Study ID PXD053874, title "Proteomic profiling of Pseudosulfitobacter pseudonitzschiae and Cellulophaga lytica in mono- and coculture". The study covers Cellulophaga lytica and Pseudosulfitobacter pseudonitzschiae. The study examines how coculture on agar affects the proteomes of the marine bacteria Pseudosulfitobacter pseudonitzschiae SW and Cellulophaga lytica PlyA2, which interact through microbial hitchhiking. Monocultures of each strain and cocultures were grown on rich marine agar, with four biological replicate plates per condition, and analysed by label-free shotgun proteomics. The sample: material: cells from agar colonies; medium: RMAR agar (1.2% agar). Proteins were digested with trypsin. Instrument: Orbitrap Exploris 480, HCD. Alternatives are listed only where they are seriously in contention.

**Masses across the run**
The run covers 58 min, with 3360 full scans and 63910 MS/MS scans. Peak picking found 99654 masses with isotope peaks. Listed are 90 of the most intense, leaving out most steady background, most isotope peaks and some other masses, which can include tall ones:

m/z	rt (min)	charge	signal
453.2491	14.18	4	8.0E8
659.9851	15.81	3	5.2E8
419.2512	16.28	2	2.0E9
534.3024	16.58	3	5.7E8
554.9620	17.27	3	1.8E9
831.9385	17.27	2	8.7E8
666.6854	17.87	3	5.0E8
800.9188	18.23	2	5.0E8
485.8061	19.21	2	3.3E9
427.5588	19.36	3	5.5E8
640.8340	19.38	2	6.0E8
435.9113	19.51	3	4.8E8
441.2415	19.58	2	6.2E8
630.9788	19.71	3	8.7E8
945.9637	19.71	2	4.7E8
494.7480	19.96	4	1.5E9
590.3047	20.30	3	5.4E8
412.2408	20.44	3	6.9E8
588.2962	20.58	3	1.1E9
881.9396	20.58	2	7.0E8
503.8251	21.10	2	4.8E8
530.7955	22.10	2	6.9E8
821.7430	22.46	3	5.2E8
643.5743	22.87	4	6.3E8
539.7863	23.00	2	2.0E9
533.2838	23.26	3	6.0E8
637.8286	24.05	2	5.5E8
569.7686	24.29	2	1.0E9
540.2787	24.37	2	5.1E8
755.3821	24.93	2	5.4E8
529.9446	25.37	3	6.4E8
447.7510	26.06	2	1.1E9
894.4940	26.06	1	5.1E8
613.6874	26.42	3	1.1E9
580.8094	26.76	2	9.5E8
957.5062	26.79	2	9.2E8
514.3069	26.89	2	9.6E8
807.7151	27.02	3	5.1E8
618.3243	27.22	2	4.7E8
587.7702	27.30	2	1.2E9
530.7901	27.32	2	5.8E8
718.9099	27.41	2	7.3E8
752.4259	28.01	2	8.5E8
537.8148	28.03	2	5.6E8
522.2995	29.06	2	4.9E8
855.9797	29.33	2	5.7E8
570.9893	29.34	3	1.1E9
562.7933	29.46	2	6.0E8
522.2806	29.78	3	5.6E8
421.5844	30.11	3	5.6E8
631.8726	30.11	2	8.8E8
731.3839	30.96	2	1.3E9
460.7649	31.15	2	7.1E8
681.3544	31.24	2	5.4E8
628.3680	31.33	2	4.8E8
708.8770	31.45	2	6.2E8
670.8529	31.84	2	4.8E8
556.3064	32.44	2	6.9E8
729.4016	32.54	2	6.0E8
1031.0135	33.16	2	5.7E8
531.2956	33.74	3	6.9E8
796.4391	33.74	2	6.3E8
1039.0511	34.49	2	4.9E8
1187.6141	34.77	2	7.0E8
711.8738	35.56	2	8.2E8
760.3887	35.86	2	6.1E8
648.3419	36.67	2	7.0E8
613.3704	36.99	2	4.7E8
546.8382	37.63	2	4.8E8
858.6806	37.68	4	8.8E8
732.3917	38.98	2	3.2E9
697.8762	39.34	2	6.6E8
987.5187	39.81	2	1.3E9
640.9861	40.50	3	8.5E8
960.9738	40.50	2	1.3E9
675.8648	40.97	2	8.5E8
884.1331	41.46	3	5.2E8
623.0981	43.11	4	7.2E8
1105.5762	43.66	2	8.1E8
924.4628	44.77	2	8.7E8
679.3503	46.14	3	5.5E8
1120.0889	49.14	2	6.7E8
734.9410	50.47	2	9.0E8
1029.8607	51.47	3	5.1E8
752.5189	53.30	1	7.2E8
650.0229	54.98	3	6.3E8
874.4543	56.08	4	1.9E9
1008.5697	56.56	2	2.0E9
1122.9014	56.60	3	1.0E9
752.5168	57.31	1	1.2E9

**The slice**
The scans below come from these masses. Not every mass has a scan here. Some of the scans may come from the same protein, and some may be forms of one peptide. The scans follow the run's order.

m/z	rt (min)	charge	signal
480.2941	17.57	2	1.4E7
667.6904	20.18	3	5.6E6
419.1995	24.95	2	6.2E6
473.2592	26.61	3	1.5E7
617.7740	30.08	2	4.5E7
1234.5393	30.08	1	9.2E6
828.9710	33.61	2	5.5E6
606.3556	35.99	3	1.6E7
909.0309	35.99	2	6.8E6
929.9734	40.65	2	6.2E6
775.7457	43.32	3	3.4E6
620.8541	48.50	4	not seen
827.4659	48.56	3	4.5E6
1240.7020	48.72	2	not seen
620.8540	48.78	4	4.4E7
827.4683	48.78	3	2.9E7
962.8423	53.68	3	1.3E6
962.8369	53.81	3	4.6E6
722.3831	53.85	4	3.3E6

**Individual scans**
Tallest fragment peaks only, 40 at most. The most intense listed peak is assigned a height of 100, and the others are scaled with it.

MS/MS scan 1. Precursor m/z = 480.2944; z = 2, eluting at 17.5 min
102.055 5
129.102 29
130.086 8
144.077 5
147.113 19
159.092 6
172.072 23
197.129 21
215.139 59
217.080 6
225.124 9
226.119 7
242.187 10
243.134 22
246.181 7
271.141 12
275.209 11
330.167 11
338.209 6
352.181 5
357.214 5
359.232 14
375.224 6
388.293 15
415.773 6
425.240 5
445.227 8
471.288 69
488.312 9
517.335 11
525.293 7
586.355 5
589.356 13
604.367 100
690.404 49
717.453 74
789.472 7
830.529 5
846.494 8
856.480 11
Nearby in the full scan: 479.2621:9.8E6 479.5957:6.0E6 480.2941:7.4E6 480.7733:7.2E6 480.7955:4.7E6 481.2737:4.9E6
Annotated peaks: 147.11 [y1 +K], 275.21 [y2 +K], 388.29 [y3 +L], 517.34 [y4 +E], 604.37 [y5 +S], 717.45 [y6 +I], 359.23 [y6^2], 830.53 [y7 +L], 415.77 [y7^2], 243.13 [b2 +EL], 129.10 [y1-18], 130.09 [y1-17], 586.36 [y5-18], 225.12 [b2-18], 338.21 [b3-18], 425.24 [b4-18], 102.06 [a1], 215.14 [a2], 471.29 [parent-18^2], 242.19 [internal LK], 330.17 [internal ISE]
ID: ELISELKK - 98%
Protein: UDP-N-acetylmuramate--L-alanine ligase (murC, F0RDT4)
Likely co-fragmented peptide: NGVTTIEVK [z=2] - 172.07 [b2], 246.18 [y2], 271.14 [b3], 375.22 [y3], 488.31 [y4], 589.36 [y5], 690.40 [y6], 789.47 [y7], 846.49 [y8]

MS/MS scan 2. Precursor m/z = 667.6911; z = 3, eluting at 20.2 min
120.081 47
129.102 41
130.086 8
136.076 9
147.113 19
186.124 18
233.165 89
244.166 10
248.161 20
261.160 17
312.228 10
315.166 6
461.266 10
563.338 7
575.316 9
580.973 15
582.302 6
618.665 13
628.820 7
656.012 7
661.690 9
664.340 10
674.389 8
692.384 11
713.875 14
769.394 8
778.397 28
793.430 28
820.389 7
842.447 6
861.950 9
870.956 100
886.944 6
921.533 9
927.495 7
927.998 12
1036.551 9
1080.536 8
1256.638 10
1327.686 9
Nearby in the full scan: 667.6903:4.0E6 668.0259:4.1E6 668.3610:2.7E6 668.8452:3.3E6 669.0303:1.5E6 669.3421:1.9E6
Annotated peaks: 147.11 [y1 +K], 248.16 [y2 +T], 563.34 [y5 +TTL], 692.38 [y6 +E], 793.43 [y7 +T], 921.53 [y8 +K], 461.27 [y8^2], 1036.55 [y9 +D], 1256.64 [y11 +GY], 628.82 [y11^2], 1327.69 [y12 +A], 664.34 [y12^2], 713.88 [y13^2 +V], 778.40 [y14^2 +E], 842.45 [y15^2 +K], 870.96 [y16^2 +G], 580.97 [y16^3], 927.50 [y17^2 +I], 618.67 [y17^3], 261.16 [b2 +FI], 575.32 [b5 +GKE], 674.39 [b6 +V], 1080.54 [b10], 129.10 [y1-18], 130.09 [y1-17], 769.39 [y14-18^2], 861.95 [y16-18^2], 233.17 [a2], 661.69 [parent-18^3], 186.12 [internal GK], 315.17 [internal GKE], 120.08 [immonium F], 136.08 [immonium Y], 928.00 [y17^2+i]
ID: FIGKEVAGYDKTETTLTK - 99%
Protein: UDP-N-acetylmuramate--L-alanine ligase (murC, F0RDT4)

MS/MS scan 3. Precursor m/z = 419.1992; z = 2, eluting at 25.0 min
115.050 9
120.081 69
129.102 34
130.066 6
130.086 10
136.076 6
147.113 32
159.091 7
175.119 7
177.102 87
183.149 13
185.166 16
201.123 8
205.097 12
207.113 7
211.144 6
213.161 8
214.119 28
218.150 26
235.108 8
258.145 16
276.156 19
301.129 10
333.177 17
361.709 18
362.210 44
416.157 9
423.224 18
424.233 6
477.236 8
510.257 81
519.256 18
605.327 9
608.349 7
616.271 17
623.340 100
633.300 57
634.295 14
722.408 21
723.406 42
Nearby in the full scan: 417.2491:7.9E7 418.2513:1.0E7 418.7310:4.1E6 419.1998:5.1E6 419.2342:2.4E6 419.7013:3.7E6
Annotated peaks: 147.11 [y1 +K], 333.18 [y3 +AD], 519.26 [y4 +W], 633.30 [y5 +N], 205.10 [b2 +FG], 129.10 [y1-18], 130.09 [y1-17], 616.27 [y5-17], 301.13 [b3-18], 177.10 [a2], 120.08 [immonium F], 159.09 [immonium W]
ID: FGNWADK - 95%
Protein: 4-methylaminobutanoate oxidase (Formaldehyde-forming) (abo, A0A221K0P0, Pseudosulfitobacter pseudonitzschiae)

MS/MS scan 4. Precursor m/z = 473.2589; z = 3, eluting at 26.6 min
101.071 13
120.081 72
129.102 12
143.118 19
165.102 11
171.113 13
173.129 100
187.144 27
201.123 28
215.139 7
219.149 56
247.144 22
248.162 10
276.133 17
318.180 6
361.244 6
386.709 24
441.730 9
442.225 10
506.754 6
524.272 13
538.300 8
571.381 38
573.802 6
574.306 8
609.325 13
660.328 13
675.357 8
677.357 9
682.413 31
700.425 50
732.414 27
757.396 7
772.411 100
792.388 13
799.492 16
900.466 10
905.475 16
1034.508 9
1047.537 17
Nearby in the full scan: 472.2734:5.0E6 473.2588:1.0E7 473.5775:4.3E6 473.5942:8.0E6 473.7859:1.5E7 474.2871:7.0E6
Annotated peaks: 538.30 [y4], 675.36 [y5 +H], 772.41 [y6 +P], 386.71 [y6^2], 900.47 [y7 +Q], 1047.54 [y8 +F], 524.27 [y8^2], 573.80 [y9^2 +V], 609.33 [y10^2 +A], 201.12 [b2 +TV], 441.73 [y7-18^2], 442.23 [y7-17^2], 173.13 [a2], 143.12 [internal VA-28], 171.11 [internal VA], 219.15 [internal VF-28], 247.14 [internal VF], 276.13 [internal FQ], 318.18 [internal AVF], 101.07 [immonium Q], 120.08 [immonium F], 574.31 [y9^2+i]
ID: TVAVFQPHLYSR - 99%
Protein: UDP-N-acetylmuramate--L-alanine ligase (murC, F0RDT4)
Likely co-fragmented peptide: VGDLELDSWKEK [z=3] - 677.36 [y5], 792.39 [y6], 905.48 [y7], 1034.51 [y8]

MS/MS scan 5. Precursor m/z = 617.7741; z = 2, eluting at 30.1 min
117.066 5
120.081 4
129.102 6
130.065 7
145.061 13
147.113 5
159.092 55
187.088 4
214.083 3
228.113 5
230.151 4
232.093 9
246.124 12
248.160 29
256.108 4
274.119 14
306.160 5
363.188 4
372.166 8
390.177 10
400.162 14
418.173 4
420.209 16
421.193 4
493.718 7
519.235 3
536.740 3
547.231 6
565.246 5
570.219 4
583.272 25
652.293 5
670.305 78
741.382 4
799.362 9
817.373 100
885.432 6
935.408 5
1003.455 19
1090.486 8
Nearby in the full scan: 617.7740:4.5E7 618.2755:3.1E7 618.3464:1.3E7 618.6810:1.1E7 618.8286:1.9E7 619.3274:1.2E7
Annotated peaks: 147.11 [y1 +K], 248.16 [y2 +T], 363.19 [y3 +D], 420.21 [y4 +G], 583.27 [y5 +Y], 670.31 [y6 +S], 817.37 [y7 +F], 1003.46 [y8 +W], 1090.49 [y9 +S], 145.06 [b2 +SG], 232.09 [b3 +S], 418.17 [b4 +W], 565.25 [b5 +F], 129.10 [y1-18], 230.15 [y2-18], 652.29 [y6-18], 799.36 [y7-18], 493.72 [y8-17^2], 536.74 [y9-18^2], 214.08 [b3-18], 400.16 [b4-18], 547.23 [b5-18], 117.07 [a2], 390.18 [a4], 246.12 [internal SW-28], 256.11 [internal SW-18], 274.12 [internal SW], 120.08 [immonium F], 159.09 [immonium W]
ID: SGSWFSYGDTK - 99%
Protein: Protein RecA (recA, F0RHY0)

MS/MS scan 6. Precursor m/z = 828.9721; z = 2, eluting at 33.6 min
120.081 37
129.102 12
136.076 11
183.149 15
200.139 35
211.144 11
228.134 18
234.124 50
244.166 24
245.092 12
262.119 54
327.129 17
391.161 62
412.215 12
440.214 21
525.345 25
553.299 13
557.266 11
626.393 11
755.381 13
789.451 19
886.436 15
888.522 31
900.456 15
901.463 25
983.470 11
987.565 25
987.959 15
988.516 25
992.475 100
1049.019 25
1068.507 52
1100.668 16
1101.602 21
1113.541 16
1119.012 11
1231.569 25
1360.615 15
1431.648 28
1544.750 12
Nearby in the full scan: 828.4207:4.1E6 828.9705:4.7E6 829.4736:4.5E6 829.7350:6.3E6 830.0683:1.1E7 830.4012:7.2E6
Annotated peaks: 244.17 [y2 +PK], 525.35 [y5 +PAL], 626.39 [y6 +T], 789.45 [y7 +Y], 888.52 [y8 +V], 1100.67 [y10 +LV], 228.13 [b2 +NI], 557.27 [b5 +NNT], 129.10 [y1-18], 200.14 [a2], 136.08 [immonium Y]
ID: NINNTLVVYTPALPK - 99%
Protein: UDP-N-acetylmuramate--L-alanine ligase (murC, F0RDT4)

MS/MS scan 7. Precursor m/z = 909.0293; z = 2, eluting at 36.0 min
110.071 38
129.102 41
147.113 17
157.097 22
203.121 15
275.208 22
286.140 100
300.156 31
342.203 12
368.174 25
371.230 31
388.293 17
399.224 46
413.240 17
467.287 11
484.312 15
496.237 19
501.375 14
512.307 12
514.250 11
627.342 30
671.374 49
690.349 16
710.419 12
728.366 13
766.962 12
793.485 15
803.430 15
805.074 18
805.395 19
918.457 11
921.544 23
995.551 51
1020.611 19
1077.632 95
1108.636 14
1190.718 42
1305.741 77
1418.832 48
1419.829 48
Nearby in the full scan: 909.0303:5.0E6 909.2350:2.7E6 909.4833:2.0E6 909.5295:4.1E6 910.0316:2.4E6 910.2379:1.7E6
Annotated peaks: 147.11 [y1 +K], 275.21 [y2 +K], 388.29 [y3 +I], 501.38 [y4 +I], 793.49 [y6 +YE], 921.54 [y7 +Q], 1020.61 [y8 +V], 1077.63 [y9 +G], 1190.72 [y10 +L], 1305.74 [y11 +D], 1418.83 [y12 +L], 157.10 [b2 +VG], 286.14 [b3 +E], 399.22 [b4 +I], 512.31 [b5 +L], 627.34 [b6 +D], 129.10 [a2], 371.23 [a4], 484.31 [a5], 300.16 [internal GEI], 342.20 [internal ILD], 413.24 [internal GEIL], 1419.83 [y12+i]
ID: VGEILDLGVQYEIIKK - 99%
Protein: Protein RecA (recA, F0RHY0)
Likely co-fragmented peptide: MVHQMINEFGKDKYIVNLGHGILPNIPLENAK [z=4] - 368.17 [b3], 496.24 [b4], 671.37 [y6], 995.55 [y9], 1108.64 [y10]

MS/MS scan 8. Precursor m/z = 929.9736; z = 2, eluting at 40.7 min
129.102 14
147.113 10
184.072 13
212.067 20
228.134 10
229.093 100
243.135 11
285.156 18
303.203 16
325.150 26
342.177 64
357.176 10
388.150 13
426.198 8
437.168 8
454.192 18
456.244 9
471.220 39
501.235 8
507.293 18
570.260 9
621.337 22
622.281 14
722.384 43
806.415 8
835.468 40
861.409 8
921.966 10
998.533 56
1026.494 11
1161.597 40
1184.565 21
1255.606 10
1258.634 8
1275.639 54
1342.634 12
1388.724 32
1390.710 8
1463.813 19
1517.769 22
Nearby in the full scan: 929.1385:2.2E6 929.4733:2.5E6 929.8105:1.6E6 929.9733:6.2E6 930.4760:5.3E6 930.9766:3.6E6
Annotated peaks: 147.11 [y1 +K], 303.20 [y3 +GV], 507.29 [y5 +GF], 621.34 [y6 +N], 722.38 [y7 +T], 835.47 [y8 +L], 998.53 [y9 +Y], 1161.60 [y10 +Y], 1275.64 [y11 +N], 1388.72 [y12 +L], 1517.77 [y13 +E], 229.09 [b2 +NN], 342.18 [b3 +L], 471.22 [b4 +E], 861.41 [b7 +LNY], 129.10 [y1-18], 212.07 [b2-17], 325.15 [b3-17], 454.19 [b4-17], 228.13 [internal NL], 243.14 [internal LE], 357.18 [internal NLE]
ID: NNLELNYYLTNGFGVK - 99%
Protein: UDP-N-acetylmuramate--L-alanine ligase (murC, F0RDT4)

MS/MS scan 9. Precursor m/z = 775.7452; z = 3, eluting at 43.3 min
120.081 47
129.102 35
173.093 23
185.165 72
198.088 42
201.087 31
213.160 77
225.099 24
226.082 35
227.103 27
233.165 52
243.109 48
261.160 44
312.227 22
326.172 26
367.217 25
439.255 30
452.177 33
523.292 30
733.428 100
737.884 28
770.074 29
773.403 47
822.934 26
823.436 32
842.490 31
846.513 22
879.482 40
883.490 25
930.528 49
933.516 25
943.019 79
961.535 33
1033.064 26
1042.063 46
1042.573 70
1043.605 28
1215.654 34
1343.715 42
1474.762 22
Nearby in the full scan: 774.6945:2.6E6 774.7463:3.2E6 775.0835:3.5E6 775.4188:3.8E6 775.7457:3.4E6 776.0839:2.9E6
Annotated peaks: 930.53 [y8], 1043.61 [y9 +I], 1215.65 [y11 +GD], 1343.72 [y13 +GA], 1474.76 [y14 +M], 737.88 [y14^2], 773.40 [y15^2 +A], 822.93 [y16^2 +V], 879.48 [y17^2 +L], 1042.06 [y20^2 +PEV], 243.11 [b2 +QN], 129.10 [y1-18], 1033.06 [y20-18^2], 225.10 [b2-18], 226.08 [b2-17], 452.18 [b4-17], 770.07 [parent-17^3], 312.23 [internal VLV], 326.17 [internal PEV], 439.26 [internal PEVL], 823.44 [y16^2+i], 1042.57 [y20^2+i]
ID: QNPEVLVAMGAGDIGQEIDKIK - 90%
Protein: UDP-N-acetylmuramate--L-alanine ligase (murC, F0RDT4)

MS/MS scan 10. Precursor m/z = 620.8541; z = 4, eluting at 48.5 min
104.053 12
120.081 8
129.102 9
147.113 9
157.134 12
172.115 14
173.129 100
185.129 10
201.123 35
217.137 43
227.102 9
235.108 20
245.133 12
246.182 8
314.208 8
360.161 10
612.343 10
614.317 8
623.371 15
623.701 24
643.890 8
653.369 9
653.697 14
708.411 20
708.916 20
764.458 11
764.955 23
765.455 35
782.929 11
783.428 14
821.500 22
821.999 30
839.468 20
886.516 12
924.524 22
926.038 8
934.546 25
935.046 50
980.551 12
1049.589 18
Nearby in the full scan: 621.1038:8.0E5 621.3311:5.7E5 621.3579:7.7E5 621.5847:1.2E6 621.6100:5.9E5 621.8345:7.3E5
Annotated peaks: 147.11 [y1 +K], 764.46 [y13^2], 201.12 [b2 +SI], 314.21 [b3 +L], 614.32 [b6 +ADN], 129.10 [y1-18], 173.13 [a2]
ID: SILADNPELLEELEVKIKDAIK - 60%
Protein: Protein RecA (recA, F0RHY0), if the peptide is right

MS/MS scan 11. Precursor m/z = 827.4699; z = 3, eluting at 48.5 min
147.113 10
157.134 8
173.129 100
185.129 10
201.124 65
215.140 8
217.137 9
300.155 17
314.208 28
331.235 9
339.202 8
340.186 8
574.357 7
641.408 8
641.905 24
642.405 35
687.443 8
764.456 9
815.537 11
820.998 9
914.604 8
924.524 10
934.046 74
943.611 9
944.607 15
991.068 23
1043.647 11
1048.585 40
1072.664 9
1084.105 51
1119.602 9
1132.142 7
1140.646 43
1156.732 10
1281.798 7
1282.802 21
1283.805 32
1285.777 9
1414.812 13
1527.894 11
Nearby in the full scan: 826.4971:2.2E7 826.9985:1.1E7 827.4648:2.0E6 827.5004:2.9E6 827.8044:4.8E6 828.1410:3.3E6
Annotated peaks: 147.11 [y1 +K], 331.24 [y3 +AI], 574.36 [y5 +KD], 687.44 [y6 +I], 815.54 [y7 +K], 914.60 [y8 +V], 1043.65 [y9 +E], 1156.73 [y10 +L], 1285.78 [y11 +E], 1414.81 [y12 +E], 1527.89 [y13 +L], 764.46 [y13^2], 821.00 [y14^2 +L], 934.05 [y16^2 +PE], 991.07 [y17^2 +N], 1048.59 [y18^2 +D], 1084.11 [y19^2 +A], 1140.65 [y20^2 +L], 201.12 [b2 +SI], 314.21 [b3 +L], 173.13 [a2], 157.13 [internal LA-28], 185.13 [internal LA], 300.16 [internal LAD], 340.19 [internal PEL]
ID: SILADNPELLEELEVKIKDAIK - 99%
Protein: Protein RecA (recA, F0RHY0)

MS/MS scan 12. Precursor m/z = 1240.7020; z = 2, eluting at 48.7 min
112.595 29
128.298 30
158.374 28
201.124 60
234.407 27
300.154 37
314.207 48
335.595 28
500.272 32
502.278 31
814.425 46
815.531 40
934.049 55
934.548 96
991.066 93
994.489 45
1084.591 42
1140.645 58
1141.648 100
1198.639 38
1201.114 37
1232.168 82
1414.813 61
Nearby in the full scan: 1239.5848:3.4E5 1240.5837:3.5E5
The same neutral mass as scan 11, at another charge and at about the same time. The peaks in common include that scan's b2, b3, y7, y12, y16^2, y17^2 and y20^2.
Annotated peaks: 815.53 [y7], 1414.81 [y12], 934.05 [y16^2], 991.07 [y17^2 +N], 1140.65 [y20^2 +LAD], 201.12 [b2 +SI], 314.21 [b3 +L], 500.27 [b5 +AD], 1232.17 [parent-17^2], 300.15 [internal LAD], 934.55 [y16^2+i]
ID: SILADNPELLEELEVKIKDAIK - 90%
Protein: Protein RecA (recA, F0RHY0)

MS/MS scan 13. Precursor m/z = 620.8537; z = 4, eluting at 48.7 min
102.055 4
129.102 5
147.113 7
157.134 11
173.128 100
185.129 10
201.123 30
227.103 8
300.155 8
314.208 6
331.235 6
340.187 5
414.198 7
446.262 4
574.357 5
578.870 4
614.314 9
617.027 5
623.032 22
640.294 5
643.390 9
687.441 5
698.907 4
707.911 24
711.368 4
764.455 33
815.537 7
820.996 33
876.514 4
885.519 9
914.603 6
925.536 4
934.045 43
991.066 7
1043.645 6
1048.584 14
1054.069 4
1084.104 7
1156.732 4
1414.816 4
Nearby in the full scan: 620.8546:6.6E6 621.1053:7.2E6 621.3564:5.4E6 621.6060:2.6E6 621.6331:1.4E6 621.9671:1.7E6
Same neutral mass as scan 11, at another charge and at about the same time. The peaks in common include that scan's y10, y12, y13^2, y14^2, y16^2, y17^2, y18^2 and y19^2.
Annotated peaks: 147.11 [y1 +K], 331.24 [y3 +AI], 446.26 [y4 +D], 574.36 [y5 +K], 687.44 [y6 +I], 815.54 [y7 +K], 914.60 [y8 +V], 1043.65 [y9 +E], 1156.73 [y10 +L], 578.87 [y10^2], 643.39 [y11^2 +E], 1414.82 [y12 +E], 707.91 [y12^2], 764.46 [y13^2 +L], 821.00 [y14^2 +L], 885.52 [y15^2 +E], 934.05 [y16^2 +P], 623.03 [y16^3], 991.07 [y17^2 +N], 1048.58 [y18^2 +D], 1084.10 [y19^2 +A], 201.12 [b2 +SI], 314.21 [b3 +L], 614.31 [b6 +ADN], 711.37 [b7 +P], 129.10 [y1-18], 698.91 [y12-18^2], 876.51 [y15-18^2], 925.54 [y16-17^2], 173.13 [a2], 157.13 [internal LA-28], 185.13 [internal LA], 227.10 [internal PE], 300.16 [internal LAD], 340.19 [internal PEL], 414.20 [internal LADN], 102.06 [immonium E]
ID: SILADNPELLEELEVKIKDAIK - 99%
Protein: Protein RecA (recA, F0RHY0)

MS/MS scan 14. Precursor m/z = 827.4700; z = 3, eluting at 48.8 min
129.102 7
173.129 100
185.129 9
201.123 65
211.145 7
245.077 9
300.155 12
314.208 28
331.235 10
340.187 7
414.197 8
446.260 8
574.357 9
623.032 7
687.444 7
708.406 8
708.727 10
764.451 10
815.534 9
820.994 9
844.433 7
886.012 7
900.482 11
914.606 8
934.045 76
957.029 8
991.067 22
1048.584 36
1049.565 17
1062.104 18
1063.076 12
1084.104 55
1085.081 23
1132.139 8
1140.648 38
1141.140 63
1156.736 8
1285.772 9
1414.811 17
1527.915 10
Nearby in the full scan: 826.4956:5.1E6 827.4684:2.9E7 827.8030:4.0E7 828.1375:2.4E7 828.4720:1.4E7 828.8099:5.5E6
The same precursor as scan 11 and at about the same time. The peaks in common include that scan's y13, y13^2, y14^2, y16^2, y17^2, y18^2, y19^2 and y20^2.
Annotated peaks: 331.24 [y3 +AIK], 446.26 [y4 +D], 574.36 [y5 +K], 687.44 [y6 +I], 815.53 [y7 +K], 914.61 [y8 +V], 1156.74 [y10 +LE], 1285.77 [y11 +E], 1414.81 [y12 +E], 1527.92 [y13 +L], 764.45 [y13^2], 820.99 [y14^2 +L], 934.05 [y16^2 +PE], 991.07 [y17^2 +N], 1048.58 [y18^2 +D], 1084.10 [y19^2 +A], 1140.65 [y20^2 +L], 201.12 [b2 +SI], 314.21 [b3 +L], 129.10 [y1-18], 1132.14 [y20-17^2], 1049.57 [b10-17], 173.13 [a2], 185.13 [internal LA], 300.16 [internal LAD], 340.19 [internal PEL], 414.20 [internal LADN], 1141.14 [y20^2+i]
ID: SILADNPELLEELEVKIKDAIK - 99%
Protein: Protein RecA (recA, F0RHY0)

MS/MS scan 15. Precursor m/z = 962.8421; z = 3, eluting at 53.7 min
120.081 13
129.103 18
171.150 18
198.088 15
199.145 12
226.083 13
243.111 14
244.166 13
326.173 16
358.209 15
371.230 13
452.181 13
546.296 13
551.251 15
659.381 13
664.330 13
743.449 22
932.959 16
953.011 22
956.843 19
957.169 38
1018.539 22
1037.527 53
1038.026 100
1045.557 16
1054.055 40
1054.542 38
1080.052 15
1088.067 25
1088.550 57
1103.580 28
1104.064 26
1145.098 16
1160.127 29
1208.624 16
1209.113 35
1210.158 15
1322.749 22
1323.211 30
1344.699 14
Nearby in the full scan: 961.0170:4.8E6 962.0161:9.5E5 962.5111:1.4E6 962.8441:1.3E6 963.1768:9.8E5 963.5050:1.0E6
Relative to scan 9, this peptide measures about 561.29 Da heavier. The peaks in common include scan 9's b2. Moved by the same mass, divided by the ion's charge: that scan's y14^2 to 1018.54 (y19^2 here), y15^2 to 1054.06 (y20^2 here), y16^2 to 1103.58 (y21^2 here), y17^2 to 1160.13 (y22^2 here).
Annotated peaks: 953.01 [y18^2], 1018.54 [y19^2 +M], 1054.06 [y20^2 +A], 1103.58 [y21^2 +V], 1160.13 [y22^2 +L], 243.11 [b2 +QN], 129.10 [y1-18], 1045.56 [y20-17^2], 226.08 [b2-17], 452.18 [b4-17], 551.25 [b5-17], 664.33 [b6-17], 1145.10 [b22-18^2], 956.84 [parent-18^3], 957.17 [parent-17^3], 326.17 [internal PEV], 120.08 [immonium F]
ID: QNPEVLVAMGAGDIGQEIDKIKNAFTK - 60%
Protein: UDP-N-acetylmuramate--L-alanine ligase (murC, F0RDT4), if the peptide is right

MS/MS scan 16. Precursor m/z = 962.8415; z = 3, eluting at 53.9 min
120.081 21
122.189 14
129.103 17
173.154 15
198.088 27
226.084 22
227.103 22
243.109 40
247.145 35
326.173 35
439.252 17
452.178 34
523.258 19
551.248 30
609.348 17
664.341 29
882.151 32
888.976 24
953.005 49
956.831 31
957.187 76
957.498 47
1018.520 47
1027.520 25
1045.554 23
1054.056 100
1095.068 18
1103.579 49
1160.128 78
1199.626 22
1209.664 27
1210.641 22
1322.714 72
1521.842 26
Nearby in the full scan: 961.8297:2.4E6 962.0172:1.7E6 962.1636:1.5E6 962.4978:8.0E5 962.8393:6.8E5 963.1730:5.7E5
Relative to scan 9, this peptide measures about 561.29 Da heavier. Shared peaks include scan 9's b2. Moved by the same mass, divided by the ion's charge: scan 9's y14^2 to 1018.52 (y19^2 here), y15^2 to 1054.06 (y20^2 here), y16^2 to 1103.58 (y21^2 here), y17^2 to 1160.13 (y22^2 here), y20^2 to 1322.71 (y25^2 here).
Annotated peaks: 888.98 [y16^2], 953.01 [y18^2 +GA], 1018.52 [y19^2 +M], 1054.06 [y20^2 +A], 1103.58 [y21^2 +V], 1160.13 [y22^2 +L], 1209.66 [y23^2 +V], 1322.71 [y25^2 +PE], 243.11 [b2 +QN], 129.10 [y1-18], 1095.07 [y21-17^2], 226.08 [b2-17], 452.18 [b4-17], 551.25 [b5-17], 664.34 [b6-17], 956.83 [parent-18^3], 227.10 [internal PE], 326.17 [internal PEV], 439.25 [internal PEVL], 120.08 [immonium F]
ID: QNPEVLVAMGAGDIGQEIDKIKNAFTK - 90%
Protein: UDP-N-acetylmuramate--L-alanine ligase (murC, F0RDT4)

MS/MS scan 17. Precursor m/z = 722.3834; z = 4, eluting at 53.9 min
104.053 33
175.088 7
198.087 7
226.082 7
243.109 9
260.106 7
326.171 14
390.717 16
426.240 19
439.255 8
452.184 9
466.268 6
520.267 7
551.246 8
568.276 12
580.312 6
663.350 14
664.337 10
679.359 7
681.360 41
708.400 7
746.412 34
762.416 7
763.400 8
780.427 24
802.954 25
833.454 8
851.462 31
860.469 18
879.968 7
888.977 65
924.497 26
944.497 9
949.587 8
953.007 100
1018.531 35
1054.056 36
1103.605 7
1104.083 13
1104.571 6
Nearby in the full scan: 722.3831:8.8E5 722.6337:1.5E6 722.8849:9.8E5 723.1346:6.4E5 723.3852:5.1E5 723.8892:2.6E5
The same neutral mass as scan 16, in a different charge state and at about the same time. The peaks in common include scan 16's b2, y16^2, y18^2, y19^2 and y20^2.
Annotated peaks: 466.27 [y4], 580.31 [y5 +N], 708.40 [y6 +K], 949.59 [y8 +KI], 746.41 [y13^2], 802.95 [y14^2 +I], 860.47 [y15^2 +D], 888.98 [y16^2 +G], 924.50 [y17^2 +A], 953.01 [y18^2 +G], 1018.53 [y19^2 +M], 679.36 [y19^3], 1054.06 [y20^2 +A], 243.11 [b2 +QN], 568.28 [b5 +PEV], 681.36 [b6 +L], 780.43 [b7 +V], 851.46 [b8 +A], 879.97 [y16-18^2], 944.50 [y18-17^2], 226.08 [b2-17], 452.18 [b4-17], 551.25 [b5-17], 663.35 [b6-18], 664.34 [b6-17], 762.42 [b7-18], 763.40 [b7-17], 833.45 [b8-18], 260.11 [internal AMG], 326.17 [internal PEV], 439.26 [internal PEVL], 104.05 [immonium M]
ID: QNPEVLVAMGAGDIGQEIDKIKNAFTK - 99%
Protein: UDP-N-acetylmuramate--L-alanine ligase (murC, F0RDT4)

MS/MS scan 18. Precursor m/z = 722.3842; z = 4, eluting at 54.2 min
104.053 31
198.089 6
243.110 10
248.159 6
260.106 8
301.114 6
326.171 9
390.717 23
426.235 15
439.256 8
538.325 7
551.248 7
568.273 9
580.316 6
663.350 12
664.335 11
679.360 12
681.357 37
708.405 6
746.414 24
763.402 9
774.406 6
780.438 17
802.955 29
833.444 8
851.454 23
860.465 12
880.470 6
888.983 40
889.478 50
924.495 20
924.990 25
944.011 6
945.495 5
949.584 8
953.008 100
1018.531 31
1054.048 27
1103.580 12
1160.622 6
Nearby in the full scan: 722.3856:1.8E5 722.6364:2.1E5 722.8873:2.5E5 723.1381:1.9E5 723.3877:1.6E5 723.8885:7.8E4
Same precursor as scan 17 and at about the same time. Shared peaks include that scan's y14^2, y15^2, y16^2, y17^2, y18^2, y19^2, y19^3 and y20^2.
Annotated peaks: 248.16 [y2 +TK], 580.32 [y5 +NAF], 708.41 [y6 +K], 949.58 [y8 +KI], 746.41 [y13^2], 802.96 [y14^2 +I], 860.47 [y15^2 +D], 888.98 [y16^2 +G], 924.50 [y17^2 +A], 953.01 [y18^2 +G], 1018.53 [y19^2 +M], 679.36 [y19^3], 1054.05 [y20^2 +A], 1103.58 [y21^2 +V], 243.11 [b2 +QN], 568.27 [b5 +PEV], 681.36 [b6 +L], 780.44 [b7 +V], 851.45 [b8 +A], 880.47 [b25^3], 944.01 [y18-18^2], 551.25 [b5-17], 663.35 [b6-18], 664.34 [b6-17], 763.40 [b7-17], 833.44 [b8-18], 260.11 [internal AMG], 301.11 [internal GAGD], 326.17 [internal PEV], 439.26 [internal PEVL], 538.33 [internal PEVLV], 104.05 [immonium M], 889.48 [y16^2+i], 924.99 [y17^2+i]
ID: QNPEVLVAMGAGDIGQEIDKIKNAFTK - 99%
Protein: UDP-N-acetylmuramate--L-alanine ligase (murC, F0RDT4)

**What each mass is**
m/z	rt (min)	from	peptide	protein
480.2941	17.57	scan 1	ELISELKK	murC
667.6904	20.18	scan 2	FIGKEVAGYDKTETTLTK	murC
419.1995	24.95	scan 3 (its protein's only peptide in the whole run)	FGNWADK	abo (rests on one peptide)
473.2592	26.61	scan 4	TVAVFQPHLYSR	murC
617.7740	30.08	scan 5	SGSWFSYGDTK	recA
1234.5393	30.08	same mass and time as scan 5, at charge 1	SGSWFSYGDTK	recA
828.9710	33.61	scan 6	NINNTLVVYTPALPK	murC
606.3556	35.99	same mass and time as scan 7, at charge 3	VGEILDLGVQYEIIKK	recA
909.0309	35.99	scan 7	VGEILDLGVQYEIIKK	recA
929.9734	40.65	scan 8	NNLELNYYLTNGFGVK	murC
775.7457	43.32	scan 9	QNPEVLVAMGAGDIGQEIDKIK	murC
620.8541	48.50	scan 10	SILADNPELLEELEVKIKDAIK (uncertain)	recA, if the peptide is right
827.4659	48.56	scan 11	SILADNPELLEELEVKIKDAIK	recA
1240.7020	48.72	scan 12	SILADNPELLEELEVKIKDAIK	recA
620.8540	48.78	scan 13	SILADNPELLEELEVKIKDAIK	recA
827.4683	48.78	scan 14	SILADNPELLEELEVKIKDAIK	recA
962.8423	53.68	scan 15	QNPEVLVAMGAGDIGQEIDKIKNAFTK (uncertain)	murC, if the peptide is right
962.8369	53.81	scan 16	QNPEVLVAMGAGDIGQEIDKIKNAFTK	murC
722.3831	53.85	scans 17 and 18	QNPEVLVAMGAGDIGQEIDKIKNAFTK	murC

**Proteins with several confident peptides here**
- Scans 1, 2, 4, 6, 8, 9, 16, 17 and 18: 7 peptides of UDP-N-acetylmuramate--L-alanine ligase (murC, F0RDT4). These scans cover residues 28-45, 69-99, 348-359 and 414-448 of its 448 residues. Scan 15 may belong here too.
- Scans 5, 7, 11, 12, 13 and 14: 3 peptides of Protein RecA (recA, F0RHY0). These scans cover residues 293-319 and 329-350 of its 354 residues. Scan 10 may belong here too.